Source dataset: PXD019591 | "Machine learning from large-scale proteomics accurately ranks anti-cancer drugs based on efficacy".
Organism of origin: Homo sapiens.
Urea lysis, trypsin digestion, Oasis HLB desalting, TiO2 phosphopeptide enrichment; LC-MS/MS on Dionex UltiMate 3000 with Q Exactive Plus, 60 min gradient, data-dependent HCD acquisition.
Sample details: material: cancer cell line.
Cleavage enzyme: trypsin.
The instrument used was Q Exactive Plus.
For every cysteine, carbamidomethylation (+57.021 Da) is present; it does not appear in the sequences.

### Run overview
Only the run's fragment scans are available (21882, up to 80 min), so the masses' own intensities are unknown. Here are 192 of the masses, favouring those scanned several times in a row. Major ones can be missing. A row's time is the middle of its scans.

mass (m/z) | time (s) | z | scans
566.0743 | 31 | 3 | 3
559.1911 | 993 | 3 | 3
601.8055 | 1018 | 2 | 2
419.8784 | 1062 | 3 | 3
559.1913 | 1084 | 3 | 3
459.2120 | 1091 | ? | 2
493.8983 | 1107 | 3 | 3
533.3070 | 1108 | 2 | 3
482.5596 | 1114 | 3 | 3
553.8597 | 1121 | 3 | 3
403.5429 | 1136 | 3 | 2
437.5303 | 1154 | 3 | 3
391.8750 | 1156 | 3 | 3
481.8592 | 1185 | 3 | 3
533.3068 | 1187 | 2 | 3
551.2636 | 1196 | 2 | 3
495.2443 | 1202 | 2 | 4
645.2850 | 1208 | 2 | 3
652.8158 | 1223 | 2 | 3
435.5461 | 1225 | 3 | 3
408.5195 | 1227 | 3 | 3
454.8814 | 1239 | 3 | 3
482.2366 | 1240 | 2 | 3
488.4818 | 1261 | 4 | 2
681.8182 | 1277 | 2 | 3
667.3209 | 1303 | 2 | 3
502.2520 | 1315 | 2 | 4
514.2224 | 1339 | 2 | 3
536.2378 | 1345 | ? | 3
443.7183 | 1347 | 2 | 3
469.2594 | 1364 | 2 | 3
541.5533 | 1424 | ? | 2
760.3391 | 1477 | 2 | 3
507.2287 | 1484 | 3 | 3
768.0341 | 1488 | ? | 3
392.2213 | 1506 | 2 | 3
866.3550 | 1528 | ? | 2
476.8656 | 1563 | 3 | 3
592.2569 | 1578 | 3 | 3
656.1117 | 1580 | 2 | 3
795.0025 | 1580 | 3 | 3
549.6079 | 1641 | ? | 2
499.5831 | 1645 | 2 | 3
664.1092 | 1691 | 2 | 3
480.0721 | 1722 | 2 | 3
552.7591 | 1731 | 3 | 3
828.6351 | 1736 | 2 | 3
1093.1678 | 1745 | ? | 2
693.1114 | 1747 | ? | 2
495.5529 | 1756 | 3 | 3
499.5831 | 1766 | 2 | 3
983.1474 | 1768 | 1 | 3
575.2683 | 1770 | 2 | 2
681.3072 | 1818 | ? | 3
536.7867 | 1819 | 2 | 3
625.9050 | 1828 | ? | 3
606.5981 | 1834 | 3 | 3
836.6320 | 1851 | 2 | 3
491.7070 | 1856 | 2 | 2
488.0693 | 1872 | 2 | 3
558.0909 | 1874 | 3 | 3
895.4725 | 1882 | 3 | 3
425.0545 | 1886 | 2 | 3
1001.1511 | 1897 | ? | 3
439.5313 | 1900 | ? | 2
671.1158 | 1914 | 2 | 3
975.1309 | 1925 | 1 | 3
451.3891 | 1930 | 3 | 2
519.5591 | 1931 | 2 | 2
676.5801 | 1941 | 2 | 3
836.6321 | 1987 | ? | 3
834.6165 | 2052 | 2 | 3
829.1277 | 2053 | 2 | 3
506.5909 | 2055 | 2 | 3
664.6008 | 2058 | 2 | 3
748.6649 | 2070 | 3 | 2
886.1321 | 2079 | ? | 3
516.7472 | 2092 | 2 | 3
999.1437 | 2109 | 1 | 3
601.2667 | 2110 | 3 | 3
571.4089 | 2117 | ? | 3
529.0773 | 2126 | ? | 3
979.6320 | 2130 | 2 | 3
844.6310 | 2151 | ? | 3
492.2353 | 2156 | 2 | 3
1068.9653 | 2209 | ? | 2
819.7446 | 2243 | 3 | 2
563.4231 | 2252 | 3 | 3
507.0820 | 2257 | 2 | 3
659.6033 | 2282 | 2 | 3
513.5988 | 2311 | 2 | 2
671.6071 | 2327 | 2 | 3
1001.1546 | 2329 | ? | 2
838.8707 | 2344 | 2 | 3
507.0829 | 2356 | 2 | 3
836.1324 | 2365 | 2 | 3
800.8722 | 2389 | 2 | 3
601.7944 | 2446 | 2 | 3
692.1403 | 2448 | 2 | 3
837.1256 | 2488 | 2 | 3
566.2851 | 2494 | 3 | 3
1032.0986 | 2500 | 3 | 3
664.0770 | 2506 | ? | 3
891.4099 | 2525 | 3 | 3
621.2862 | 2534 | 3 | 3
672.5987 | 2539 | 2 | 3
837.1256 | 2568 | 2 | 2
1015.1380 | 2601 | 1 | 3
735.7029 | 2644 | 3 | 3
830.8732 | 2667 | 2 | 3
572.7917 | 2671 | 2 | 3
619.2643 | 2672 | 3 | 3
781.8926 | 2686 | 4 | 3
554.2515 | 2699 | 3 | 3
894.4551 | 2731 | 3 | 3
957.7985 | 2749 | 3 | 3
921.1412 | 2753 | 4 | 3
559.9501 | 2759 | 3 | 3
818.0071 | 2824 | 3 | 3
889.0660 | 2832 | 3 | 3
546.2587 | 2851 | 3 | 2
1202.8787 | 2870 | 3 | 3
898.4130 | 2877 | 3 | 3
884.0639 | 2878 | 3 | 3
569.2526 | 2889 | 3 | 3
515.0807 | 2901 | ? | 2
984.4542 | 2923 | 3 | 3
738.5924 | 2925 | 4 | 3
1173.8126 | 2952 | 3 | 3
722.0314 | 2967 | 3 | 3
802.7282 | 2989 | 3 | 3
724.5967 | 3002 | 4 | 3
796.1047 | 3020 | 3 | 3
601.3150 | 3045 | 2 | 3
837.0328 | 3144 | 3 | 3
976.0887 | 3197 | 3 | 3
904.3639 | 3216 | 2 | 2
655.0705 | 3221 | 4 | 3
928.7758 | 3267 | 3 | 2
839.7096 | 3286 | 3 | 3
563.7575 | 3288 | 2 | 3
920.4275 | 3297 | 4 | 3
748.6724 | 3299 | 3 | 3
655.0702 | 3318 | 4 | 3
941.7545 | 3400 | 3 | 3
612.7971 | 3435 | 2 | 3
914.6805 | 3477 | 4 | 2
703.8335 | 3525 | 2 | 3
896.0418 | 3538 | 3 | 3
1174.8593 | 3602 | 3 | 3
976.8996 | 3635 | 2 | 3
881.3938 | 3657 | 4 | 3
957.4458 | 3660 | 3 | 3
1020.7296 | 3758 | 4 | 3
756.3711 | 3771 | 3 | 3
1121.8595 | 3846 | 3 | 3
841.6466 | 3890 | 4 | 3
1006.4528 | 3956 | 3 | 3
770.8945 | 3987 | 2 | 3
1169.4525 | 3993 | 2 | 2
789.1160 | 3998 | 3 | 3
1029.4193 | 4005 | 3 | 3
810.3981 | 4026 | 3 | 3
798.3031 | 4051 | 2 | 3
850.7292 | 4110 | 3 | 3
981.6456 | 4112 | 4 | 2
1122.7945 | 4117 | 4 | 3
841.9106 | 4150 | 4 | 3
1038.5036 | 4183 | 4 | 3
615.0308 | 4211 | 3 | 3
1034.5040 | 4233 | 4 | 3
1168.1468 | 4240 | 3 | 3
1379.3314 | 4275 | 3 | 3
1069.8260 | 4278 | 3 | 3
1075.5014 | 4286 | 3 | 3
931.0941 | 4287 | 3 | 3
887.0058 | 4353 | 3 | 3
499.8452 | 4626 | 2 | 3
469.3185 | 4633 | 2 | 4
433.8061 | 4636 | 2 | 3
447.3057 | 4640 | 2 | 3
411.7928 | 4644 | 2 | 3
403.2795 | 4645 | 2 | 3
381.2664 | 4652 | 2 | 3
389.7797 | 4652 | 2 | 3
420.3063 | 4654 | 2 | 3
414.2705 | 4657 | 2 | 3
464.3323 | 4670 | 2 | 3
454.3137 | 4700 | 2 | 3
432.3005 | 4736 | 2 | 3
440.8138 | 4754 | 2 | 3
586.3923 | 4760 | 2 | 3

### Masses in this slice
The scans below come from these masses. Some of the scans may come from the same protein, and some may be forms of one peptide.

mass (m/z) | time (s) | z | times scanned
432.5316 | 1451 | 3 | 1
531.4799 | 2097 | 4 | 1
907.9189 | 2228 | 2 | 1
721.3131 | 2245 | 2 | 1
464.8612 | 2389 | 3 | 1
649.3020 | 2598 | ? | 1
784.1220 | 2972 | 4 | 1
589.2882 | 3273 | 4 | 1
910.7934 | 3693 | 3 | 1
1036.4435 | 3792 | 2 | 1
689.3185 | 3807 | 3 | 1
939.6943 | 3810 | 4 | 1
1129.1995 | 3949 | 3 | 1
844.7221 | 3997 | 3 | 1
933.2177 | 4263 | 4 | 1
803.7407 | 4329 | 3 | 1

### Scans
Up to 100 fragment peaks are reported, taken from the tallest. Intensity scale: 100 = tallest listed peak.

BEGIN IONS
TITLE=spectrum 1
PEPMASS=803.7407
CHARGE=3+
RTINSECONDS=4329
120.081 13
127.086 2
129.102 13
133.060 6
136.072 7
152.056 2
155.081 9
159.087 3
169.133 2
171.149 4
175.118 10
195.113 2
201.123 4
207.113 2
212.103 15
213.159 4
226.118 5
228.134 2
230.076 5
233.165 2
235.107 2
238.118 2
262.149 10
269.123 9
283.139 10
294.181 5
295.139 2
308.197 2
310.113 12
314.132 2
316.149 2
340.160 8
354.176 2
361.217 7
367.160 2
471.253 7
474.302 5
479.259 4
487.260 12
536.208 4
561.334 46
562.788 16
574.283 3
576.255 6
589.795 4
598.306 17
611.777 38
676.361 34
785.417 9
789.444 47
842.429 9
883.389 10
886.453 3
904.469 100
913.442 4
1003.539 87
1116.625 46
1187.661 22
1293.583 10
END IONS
Leading candidate: KT[+79.9663]PESFLGPNAALVDLDSLVSR (95%)
From: Epsin-1 (EPN1, Q9Y6I3)
Identified fragments:
175.118 y_1
262.149 y_2
361.217 y_3
474.302 y_4
561.334 y_5
676.361 y_6
789.444 y_7
904.469 y_8
1003.539 y_9
1116.625 y_10
1187.661 y_11
310.113 b_2
536.208 b_4
883.389 b_7
576.255 b_10 2+
611.777 b_11 2+
1293.583 b_12
886.453 y_8-H2O
785.417 b_7-H3PO4
842.429 b_8-H3PO4
562.788 b_11-H3PO4 2+
598.306 b_12-H3PO4 2+
127.086 internal GP-CO
155.081 internal GP
201.123 internal SL
207.113 internal SF-CO
212.103 internal PN
213.159 internal LV
235.107 internal SF
269.123 internal GPN
283.139 internal PNA
314.132 internal PES
316.149 internal LDS
340.160 internal GPNA
354.176 internal PNAA
574.283 internal PESFL
120.081 immonium F

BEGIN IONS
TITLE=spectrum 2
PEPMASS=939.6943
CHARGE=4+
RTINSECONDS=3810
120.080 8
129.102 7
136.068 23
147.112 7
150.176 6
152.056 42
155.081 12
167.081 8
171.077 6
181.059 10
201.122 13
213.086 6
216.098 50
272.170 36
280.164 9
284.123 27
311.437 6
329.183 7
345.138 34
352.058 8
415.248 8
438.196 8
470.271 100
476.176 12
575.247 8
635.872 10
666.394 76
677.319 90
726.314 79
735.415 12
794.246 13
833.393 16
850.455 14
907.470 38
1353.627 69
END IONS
Leading candidate: SQEMVTGGILGPGNHLLDSPSLTPGEYGDS[+79.9663]PVPTPR (90%)
From: Chromodomain-helicase-DNA-binding protein 8 (CHD8, Q9HCK8)
Identified fragments:
272.170 y_2
470.271 y_4
666.394 y_6
833.393 y_7
726.314 y_13 2+
216.098 b_2
345.138 b_3
476.176 b_4
575.247 b_5
735.415 y_7-H3PO4
850.455 y_8-H3PO4
907.470 y_9-H3PO4
1353.627 y_13-H3PO4
677.319 y_13-H3PO4 2+
155.081 internal GP
201.122 internal VT
284.123 internal PGE
329.183 internal TGGI

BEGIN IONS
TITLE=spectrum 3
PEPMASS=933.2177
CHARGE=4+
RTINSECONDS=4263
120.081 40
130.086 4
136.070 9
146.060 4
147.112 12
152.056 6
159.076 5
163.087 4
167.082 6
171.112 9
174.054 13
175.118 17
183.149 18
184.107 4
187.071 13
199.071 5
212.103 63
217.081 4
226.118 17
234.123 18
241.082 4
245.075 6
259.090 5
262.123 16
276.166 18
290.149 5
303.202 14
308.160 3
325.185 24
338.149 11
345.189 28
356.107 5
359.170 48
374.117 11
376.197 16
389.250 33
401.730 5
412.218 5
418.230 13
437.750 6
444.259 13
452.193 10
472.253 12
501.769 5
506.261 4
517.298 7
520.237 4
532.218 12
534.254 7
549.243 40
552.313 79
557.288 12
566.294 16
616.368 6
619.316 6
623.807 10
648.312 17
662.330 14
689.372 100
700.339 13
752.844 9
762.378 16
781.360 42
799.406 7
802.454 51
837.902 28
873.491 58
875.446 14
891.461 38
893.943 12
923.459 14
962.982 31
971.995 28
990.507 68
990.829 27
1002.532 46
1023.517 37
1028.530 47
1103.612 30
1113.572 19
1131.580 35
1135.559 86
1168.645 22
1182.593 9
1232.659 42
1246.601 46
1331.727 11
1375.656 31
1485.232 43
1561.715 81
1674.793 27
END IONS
Leading candidate: IPNFW[+3.9949]VTTFVNHPQVSALLGEEDEEALHYLTR (90%)
From: Protein SET (SET, Q01105)
Identified fragments:
175.118 y_1
276.166 y_2
389.250 y_3
552.313 y_4
689.372 y_5
345.189 y_5 2+
802.454 y_6
401.730 y_6 2+
873.491 y_7
1002.532 y_8
501.769 y_8 2+
1131.580 y_9
566.294 y_9 2+
1246.601 y_10
623.807 y_10 2+
1375.656 y_11
752.844 y_12 2+
1561.715 y_13
781.360 y_13 2+
1674.793 y_14
837.902 y_14 2+
1135.559 y_20 2+
1485.232 y_26 2+
1023.517 y_27 3+
325.185 b_3
472.253 b_4
662.330 b_5
971.995 b_17 2+
1028.530 b_18 2+
1113.572 b_20 2+
557.288 y_9-H2O 2+
308.160 b_3-NH3
962.982 b_17-H2O 2+
183.149 a_2
444.259 a_4
159.076 internal SA
171.112 internal LG
184.107 internal PN-CO
187.071 internal GE
212.103 internal PN
217.081 internal ED-CO
226.118 internal PQ
241.082 internal EE-H2O
245.075 internal ED
259.090 internal EE
290.149 internal W[+3.9949]V
338.149 internal FW[+3.9949]
356.107 internal EED-H2O
359.170 internal PNF
374.117 internal EED
412.218 internal PQVS
452.193 internal NFW[+3.9949]
549.243 internal PNFW[+3.9949]
648.312 internal PNFW[+3.9949]V
120.081 immonium F

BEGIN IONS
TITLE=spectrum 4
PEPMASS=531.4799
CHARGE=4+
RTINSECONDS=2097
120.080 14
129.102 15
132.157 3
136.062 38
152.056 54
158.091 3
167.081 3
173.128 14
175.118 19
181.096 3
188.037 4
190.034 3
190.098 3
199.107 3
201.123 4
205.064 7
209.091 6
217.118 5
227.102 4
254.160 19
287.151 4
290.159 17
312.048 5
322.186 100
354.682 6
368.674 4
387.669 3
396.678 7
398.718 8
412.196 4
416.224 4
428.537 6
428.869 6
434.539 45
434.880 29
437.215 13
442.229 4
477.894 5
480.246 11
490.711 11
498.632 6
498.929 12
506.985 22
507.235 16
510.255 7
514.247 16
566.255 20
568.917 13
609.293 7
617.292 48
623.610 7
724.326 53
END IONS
Leading candidate: RPPEEDFRHS[+79.9663]PEEDFR (99%)
From: RNA-binding protein 12B (RBM12B, Q8IXT5)
Identified fragments:
175.118 y_1
322.186 y_2
437.215 y_3
566.255 y_4
396.678 y_6 2+
254.160 b_2
609.293 b_5
724.326 b_6
514.247 b_8 2+
158.091 y_1-NH3
387.669 y_6-H2O 2+
617.292 b_10-H3PO4 2+
506.985 prec-H3PO4 4+
199.107 internal PE-CO
209.091 internal PE-H2O
227.102 internal PE
120.080 immonium F
507.235 prec-H3PO4 4+ iso1

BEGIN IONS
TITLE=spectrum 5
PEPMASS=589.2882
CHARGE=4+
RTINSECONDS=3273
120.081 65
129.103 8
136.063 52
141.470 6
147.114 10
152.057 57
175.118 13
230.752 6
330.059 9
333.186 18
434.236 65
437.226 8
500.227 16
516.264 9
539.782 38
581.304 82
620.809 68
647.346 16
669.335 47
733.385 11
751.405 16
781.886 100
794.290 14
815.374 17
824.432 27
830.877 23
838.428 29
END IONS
Leading candidate: RPMDSLDSRLS[+79.9663]PPAGLFTSAR (60%) / RPMDSLDS[+79.9663]RLSPPAGLFTSAR (30%) / RPMDS[+79.9663]LDSRLSPPAGLFTSAR (5%)
From: Signal transducer and activator of transcription 5A (STAT5A, P42229)
Identified fragments (first sequence):
175.118 y_1
333.186 y_3
434.236 y_4
581.304 y_5
751.405 y_7
500.227 b_4
815.374 b_7
830.877 b_15 2+
733.385 y_7-H2O
620.809 b_11-H3PO4 2+
669.335 b_12-H3PO4 2+
781.886 b_15-H3PO4 2+
838.428 b_16-H3PO4 2+
120.081 immonium F

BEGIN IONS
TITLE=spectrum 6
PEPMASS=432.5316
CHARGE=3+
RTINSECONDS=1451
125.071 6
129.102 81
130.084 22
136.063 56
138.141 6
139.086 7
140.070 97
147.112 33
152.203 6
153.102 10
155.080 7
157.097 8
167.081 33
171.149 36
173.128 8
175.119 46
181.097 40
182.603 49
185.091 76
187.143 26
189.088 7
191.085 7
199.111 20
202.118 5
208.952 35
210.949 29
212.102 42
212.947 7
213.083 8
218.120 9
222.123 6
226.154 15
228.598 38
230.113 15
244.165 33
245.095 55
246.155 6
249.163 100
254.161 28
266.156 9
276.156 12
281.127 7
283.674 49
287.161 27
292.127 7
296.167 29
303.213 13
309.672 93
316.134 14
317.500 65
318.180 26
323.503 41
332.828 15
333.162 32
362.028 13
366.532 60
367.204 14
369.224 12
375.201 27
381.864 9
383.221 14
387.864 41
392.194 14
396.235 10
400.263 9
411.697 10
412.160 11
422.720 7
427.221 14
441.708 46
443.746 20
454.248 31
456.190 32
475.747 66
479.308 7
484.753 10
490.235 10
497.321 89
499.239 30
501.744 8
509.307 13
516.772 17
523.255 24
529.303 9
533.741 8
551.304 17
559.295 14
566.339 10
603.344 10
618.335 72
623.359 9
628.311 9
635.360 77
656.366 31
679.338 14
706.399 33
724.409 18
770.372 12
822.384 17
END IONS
Leading candidate: QTPM[+15.9949]ASS[+79.9663]PRPK (98%)
From: Heterochromatin protein 1-binding protein 3 (HP1BP3, Q5SSJ5)
Identified fragments:
147.112 y_1
244.165 y_2
400.263 y_3
497.321 y_4
249.163 y_4 2+
822.384 y_7
411.697 y_7 2+
533.741 y_9 2+
230.113 b_2
129.102 y_1-H2O
130.084 y_1-NH3
226.154 y_2-H2O
479.308 y_4-H2O
566.339 y_5-H3PO4
283.674 y_5-H3PO4 2+
724.409 y_7-H3PO4
484.753 y_9-H3PO4 2+
501.744 y_9-CH4SO 2+
212.102 b_2-H2O
456.190 b_4-H2O
202.118 a_2

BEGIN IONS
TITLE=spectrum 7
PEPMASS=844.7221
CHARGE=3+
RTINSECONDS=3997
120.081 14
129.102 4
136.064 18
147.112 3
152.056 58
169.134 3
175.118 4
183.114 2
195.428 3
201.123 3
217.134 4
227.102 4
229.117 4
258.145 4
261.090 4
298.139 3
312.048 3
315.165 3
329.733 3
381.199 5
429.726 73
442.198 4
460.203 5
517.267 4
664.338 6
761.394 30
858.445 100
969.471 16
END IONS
Leading candidate: LGSSDILNYS[+79.9663]GNLMEPPFQNQK (60%) / LGSSDILNY[+79.9663]SGNLMEPPFQNQK (25%) / LGSS[+79.9663]DILNYSGNLMEPPFQNQK (5%)
From: Thioredoxin domain-containing protein 9 (TXNDC9, O14530)
Identified fragments (first sequence):
147.112 y_1
517.267 y_4
664.338 y_5
761.394 y_6
381.199 y_6 2+
858.445 y_7
429.726 y_7 2+
258.145 b_3
460.203 b_5
129.102 y_1-H2O
969.471 y_8-H2O
442.198 b_5-H2O
201.123 internal DI-CO
227.102 internal EP
229.117 internal DI
261.090 internal ME
120.081 immonium F

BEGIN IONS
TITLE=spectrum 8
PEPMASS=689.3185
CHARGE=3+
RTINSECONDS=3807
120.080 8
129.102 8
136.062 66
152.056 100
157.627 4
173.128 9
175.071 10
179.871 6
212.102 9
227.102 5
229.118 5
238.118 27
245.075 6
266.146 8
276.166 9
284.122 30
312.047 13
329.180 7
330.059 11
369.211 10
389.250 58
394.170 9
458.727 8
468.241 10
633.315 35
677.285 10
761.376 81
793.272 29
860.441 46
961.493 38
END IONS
Leading candidate: SSS[+79.9663]PAPADIAQTVQEDLRT (75%) / SS[+79.9663]SPAPADIAQTVQEDLRT (5%) / S[+79.9663]SSPAPADIAQTVQEDLRT (5%)
From: Ras GTPase-activating protein-binding protein 1 (G3BP1, Q13283)
Identified fragments (first sequence):
276.166 y_2
389.250 y_3
633.315 y_5
761.376 y_6
860.441 y_7
961.493 y_8
175.071 b_2
793.272 b_8
229.118 internal DI
245.075 internal ED
284.122 internal PAD
329.180 internal QTV
468.241 internal PADIA

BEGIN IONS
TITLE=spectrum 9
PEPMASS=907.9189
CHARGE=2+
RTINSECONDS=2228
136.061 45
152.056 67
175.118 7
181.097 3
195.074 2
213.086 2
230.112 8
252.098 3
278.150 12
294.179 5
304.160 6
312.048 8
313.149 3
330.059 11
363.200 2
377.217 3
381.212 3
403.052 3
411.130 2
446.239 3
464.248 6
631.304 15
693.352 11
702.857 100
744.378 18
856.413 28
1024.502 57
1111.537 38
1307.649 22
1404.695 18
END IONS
Leading candidate: TQT[+79.9663]PPVSPAPQPTEER (99%)
From: Src substrate cortactin (CTTN, Q14247)
Identified fragments:
175.118 y_1
304.160 y_2
631.304 y_5
856.413 y_7
1024.502 y_9
1111.537 y_10
1307.649 y_12
1404.695 y_13
702.857 y_13 2+
230.112 b_2
411.130 b_3
744.378 y_14-H3PO4 2+
213.086 b_2-NH3
313.149 b_3-H3PO4
693.352 b_7-H3PO4
294.179 internal PPV
381.212 internal PPVS

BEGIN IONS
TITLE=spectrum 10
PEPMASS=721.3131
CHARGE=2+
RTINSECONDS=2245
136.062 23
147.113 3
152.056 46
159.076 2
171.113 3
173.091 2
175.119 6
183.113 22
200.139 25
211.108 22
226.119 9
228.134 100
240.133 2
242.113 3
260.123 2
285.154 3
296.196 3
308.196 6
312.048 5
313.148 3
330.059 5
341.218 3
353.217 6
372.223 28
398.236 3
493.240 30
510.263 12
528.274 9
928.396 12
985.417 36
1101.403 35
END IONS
Leading candidate: LNLGTDSDSS[+79.9663]PQK (75%) / LNLGTDSDS[+79.9663]SPQK (15%)
From: Serine/threonine-protein kinase N1 (PKN1, Q16512)
Identified fragments (first sequence):
147.113 y_1
372.223 y_3
1101.403 y_10
228.134 b_2
341.218 b_3
398.236 b_4
528.274 y_5-H3PO4
211.108 b_2-NH3
200.139 a_2
159.076 internal GT
171.113 internal LG
226.119 internal PQ
285.154 internal NLG

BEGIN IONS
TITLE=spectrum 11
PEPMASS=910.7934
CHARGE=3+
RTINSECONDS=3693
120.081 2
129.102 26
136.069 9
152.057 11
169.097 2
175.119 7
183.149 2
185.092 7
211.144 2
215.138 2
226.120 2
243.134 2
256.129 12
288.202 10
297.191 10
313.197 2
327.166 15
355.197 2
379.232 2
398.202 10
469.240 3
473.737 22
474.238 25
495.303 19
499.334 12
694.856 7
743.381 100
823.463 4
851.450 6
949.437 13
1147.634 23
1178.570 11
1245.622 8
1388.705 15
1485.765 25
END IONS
Leading candidate: VGRLS[+79.9663]PCVPAKPPLAEFEEGLLDR (90%)
From: NGFI-A-binding protein 2 (NAB2, Q15742)
Identified fragments:
175.119 y_1
1178.570 y_10
1388.705 y_12
694.856 y_12 2+
1485.765 y_13
743.381 y_13 2+
313.197 b_3
949.437 b_8
1245.622 b_11
495.303 b_5-H3PO4
851.450 b_8-H3PO4
1147.634 b_11-H3PO4
129.102 a_2
169.097 internal PA
183.149 internal PL-CO
211.144 internal PL
297.191 internal PAK
379.232 internal PPLA
120.081 immonium F

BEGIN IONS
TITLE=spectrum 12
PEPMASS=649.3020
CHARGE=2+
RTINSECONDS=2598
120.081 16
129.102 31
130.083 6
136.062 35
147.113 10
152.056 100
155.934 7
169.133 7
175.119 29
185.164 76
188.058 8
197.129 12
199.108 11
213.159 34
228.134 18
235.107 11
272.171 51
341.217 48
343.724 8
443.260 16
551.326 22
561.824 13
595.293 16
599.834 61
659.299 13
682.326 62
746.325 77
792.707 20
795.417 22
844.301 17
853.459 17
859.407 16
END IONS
Leading candidate: IVQISGNS[+79.9663]M[+15.9949]PR (80%) / IVQIS[+79.9663]GNSM[+15.9949]PR (20%)
From: SAFB-like transcription modulator (SLTM, Q9NWH9)
Identified fragments (first sequence):
175.119 y_1
272.171 y_2
844.301 y_7
213.159 b_2
341.217 b_3
746.325 y_7-H3PO4
859.407 y_8-H3PO4
185.164 a_2
228.134 internal VQ

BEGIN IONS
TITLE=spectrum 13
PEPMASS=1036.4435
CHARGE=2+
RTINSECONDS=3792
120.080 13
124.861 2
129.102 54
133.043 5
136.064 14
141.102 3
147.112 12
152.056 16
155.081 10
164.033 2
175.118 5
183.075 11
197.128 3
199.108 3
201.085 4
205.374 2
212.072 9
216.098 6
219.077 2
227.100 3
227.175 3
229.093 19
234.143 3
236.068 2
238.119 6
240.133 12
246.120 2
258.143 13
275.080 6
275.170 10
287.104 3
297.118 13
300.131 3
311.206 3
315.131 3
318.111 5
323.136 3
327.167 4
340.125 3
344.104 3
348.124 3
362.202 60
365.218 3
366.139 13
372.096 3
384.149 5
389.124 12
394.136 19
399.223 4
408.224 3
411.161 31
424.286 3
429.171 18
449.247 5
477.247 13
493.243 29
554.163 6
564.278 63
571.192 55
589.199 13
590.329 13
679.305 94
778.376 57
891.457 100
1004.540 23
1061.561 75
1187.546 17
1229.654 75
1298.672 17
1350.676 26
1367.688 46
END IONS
Leading candidate: EANNCSS[+79.9663]PAGILVDAMSQK (90%) / EANNCS[+79.9663]SPAGILVDAMSQK (5%)
From: Signal transducer and activator of transcription 5A (STAT5A, P42229)
Identified fragments (first sequence):
147.112 y_1
275.170 y_2
362.202 y_3
493.243 y_4
564.278 y_5
679.305 y_6
778.376 y_7
891.457 y_8
1004.540 y_9
1061.561 y_10
1229.654 y_12
201.085 b_2
315.131 b_3
429.171 b_4
589.199 b_5
129.102 y_1-H2O
258.143 y_2-NH3
1298.672 y_13-H3PO4
183.075 b_2-H2O
297.118 b_3-H2O
411.161 b_4-H2O
571.192 b_5-H2O
216.098 internal SQ
219.077 internal MS
227.175 internal IL
229.093 internal NN
275.080 internal NC
300.131 internal ANN
318.111 internal DAM
389.124 internal NNC
399.223 internal LVDA
133.043 immonium C(cam)

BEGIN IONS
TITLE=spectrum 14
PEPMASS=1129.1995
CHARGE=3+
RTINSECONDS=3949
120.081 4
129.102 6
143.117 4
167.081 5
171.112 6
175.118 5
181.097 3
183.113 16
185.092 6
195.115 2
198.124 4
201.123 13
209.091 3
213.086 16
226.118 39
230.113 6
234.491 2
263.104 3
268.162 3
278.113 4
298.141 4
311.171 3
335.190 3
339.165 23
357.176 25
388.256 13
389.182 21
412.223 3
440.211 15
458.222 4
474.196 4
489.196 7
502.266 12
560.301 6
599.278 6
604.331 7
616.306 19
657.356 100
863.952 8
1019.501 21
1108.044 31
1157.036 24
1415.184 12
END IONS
Leading candidate: EVQTPQYLNPFDEPEAFVTIKDS[+79.9663]PPQSTK (75%) / EVQTPQYLNPFDEPEAFVT[+79.9663]IKDSPPQSTK (15%)
From: EH domain-binding protein 1 (EHBP1, Q8NDI1)
Identified fragments (first sequence):
335.190 y_3
560.301 y_5
657.356 y_6
1157.036 y_20 2+
357.176 b_3
458.222 b_4
129.102 y_1-H2O
863.952 y_16-H3PO4 2+
1108.044 y_20-H3PO4 2+
339.165 b_3-H2O
440.211 b_4-H2O
201.123 a_2
198.124 internal PQ-CO
226.118 internal PQ
230.113 internal QT
263.104 internal FD
298.141 internal PEA
389.182 internal PQY
474.196 internal NPFD
489.196 internal PFDE
502.266 internal PQYL
616.306 internal PQYLN
120.081 immonium F

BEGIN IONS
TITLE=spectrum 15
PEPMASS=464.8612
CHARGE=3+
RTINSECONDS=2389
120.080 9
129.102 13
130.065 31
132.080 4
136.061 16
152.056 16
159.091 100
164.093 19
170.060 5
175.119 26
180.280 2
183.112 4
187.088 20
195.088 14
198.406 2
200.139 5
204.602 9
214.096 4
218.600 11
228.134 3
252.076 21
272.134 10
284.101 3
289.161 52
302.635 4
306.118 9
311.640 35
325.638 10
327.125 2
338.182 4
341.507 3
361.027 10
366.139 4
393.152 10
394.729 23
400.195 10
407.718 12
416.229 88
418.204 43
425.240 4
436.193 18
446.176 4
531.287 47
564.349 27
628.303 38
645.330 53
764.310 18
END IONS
Leading candidate: HGES[+79.9663]AWNLENR (99%)
From: Phosphoglycerate mutase 1 (PGAM1, P18669)
Identified fragments:
175.119 y_1
289.161 y_2
418.204 y_3
531.287 y_4
645.330 y_5
195.088 b_2
272.134 y_2-NH3
400.195 y_3-H2O
628.303 y_5-NH3
306.118 b_3-H2O
393.152 b_4-H3PO4
325.638 b_6-H3PO4 2+
764.310 b_7-H3PO4
200.139 internal NL-CO
228.134 internal NL
159.091 immonium W

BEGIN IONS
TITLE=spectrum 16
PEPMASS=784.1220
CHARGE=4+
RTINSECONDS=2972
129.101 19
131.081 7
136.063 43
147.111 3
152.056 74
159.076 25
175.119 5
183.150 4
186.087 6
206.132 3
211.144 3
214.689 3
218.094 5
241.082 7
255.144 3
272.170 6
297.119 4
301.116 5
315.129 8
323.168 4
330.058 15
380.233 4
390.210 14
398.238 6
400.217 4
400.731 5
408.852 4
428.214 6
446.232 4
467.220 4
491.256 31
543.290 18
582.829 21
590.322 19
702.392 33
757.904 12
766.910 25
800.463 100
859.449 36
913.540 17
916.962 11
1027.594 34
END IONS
Leading candidate: TGSSLLKEEEEDGQEGS[+79.9663]IHNLPLVTSQR (99%)
From: WD repeat and HMG-box DNA-binding protein 1 (WDHD1, O75717)
Identified fragments:
175.119 y_1
390.210 y_3
491.256 y_4
590.322 y_5
800.463 y_7
400.731 y_7 2+
913.540 y_8
1027.594 y_9
582.829 y_10 2+
159.076 b_2
446.232 b_5
702.392 y_13-H3PO4 2+
766.910 y_14-H3PO4 2+
859.449 y_16-H3PO4 2+
916.962 y_17-H3PO4 2+
315.129 b_4-H2O
428.214 b_5-H2O
400.217 b_8-NH3 2+
131.081 a_2
183.150 internal LP-CO
186.087 internal GQ
211.144 internal LP
301.116 internal DGQ

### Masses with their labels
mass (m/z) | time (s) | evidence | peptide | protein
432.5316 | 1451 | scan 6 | QTPM[+15.9949]ASS[+79.9663]PRPK | HP1BP3
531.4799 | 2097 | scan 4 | RPPEEDFRHS[+79.9663]PEEDFR | RBM12B
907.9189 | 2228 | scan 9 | TQT[+79.9663]PPVSPAPQPTEER | CTTN
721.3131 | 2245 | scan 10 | LNLGTDSDSS[+79.9663]PQK (site uncertain) | PKN1
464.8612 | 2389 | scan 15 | HGES[+79.9663]AWNLENR | PGAM1
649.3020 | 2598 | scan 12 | IVQISGNS[+79.9663]M[+15.9949]PR (site uncertain) | SLTM
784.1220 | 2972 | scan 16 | TGSSLLKEEEEDGQEGS[+79.9663]IHNLPLVTSQR | WDHD1
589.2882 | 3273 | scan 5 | RPMDSLDSRLS[+79.9663]PPAGLFTSAR (site uncertain) | STAT5A
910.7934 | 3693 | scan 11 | VGRLS[+79.9663]PCVPAKPPLAEFEEGLLDR | NAB2
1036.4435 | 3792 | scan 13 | EANNCSS[+79.9663]PAGILVDAMSQK (site uncertain) | STAT5A
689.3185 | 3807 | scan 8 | SSS[+79.9663]PAPADIAQTVQEDLRT (site uncertain) | G3BP1
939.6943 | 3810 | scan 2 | SQEMVTGGILGPGNHLLDSPSLTPGEYGDS[+79.9663]PVPTPR | CHD8
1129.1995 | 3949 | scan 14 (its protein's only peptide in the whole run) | EVQTPQYLNPFDEPEAFVTIKDS[+79.9663]PPQSTK (site uncertain) | EHBP1 (rests on one peptide)
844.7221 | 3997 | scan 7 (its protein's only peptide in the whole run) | LGSSDILNYS[+79.9663]GNLMEPPFQNQK (site uncertain) | TXNDC9 (rests on one peptide)
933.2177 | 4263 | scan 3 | IPNFW[+3.9949]VTTFVNHPQVSALLGEEDEEALHYLTR | SET
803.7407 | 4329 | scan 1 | KT[+79.9663]PESFLGPNAALVDLDSLVSR | EPN1

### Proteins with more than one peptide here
- Scans 5 and 13: 2 peptides of Signal transducer and activator of transcription 5A (STAT5A, P42229). These scans cover residues 122-140 and 770-790 of its 794 residues.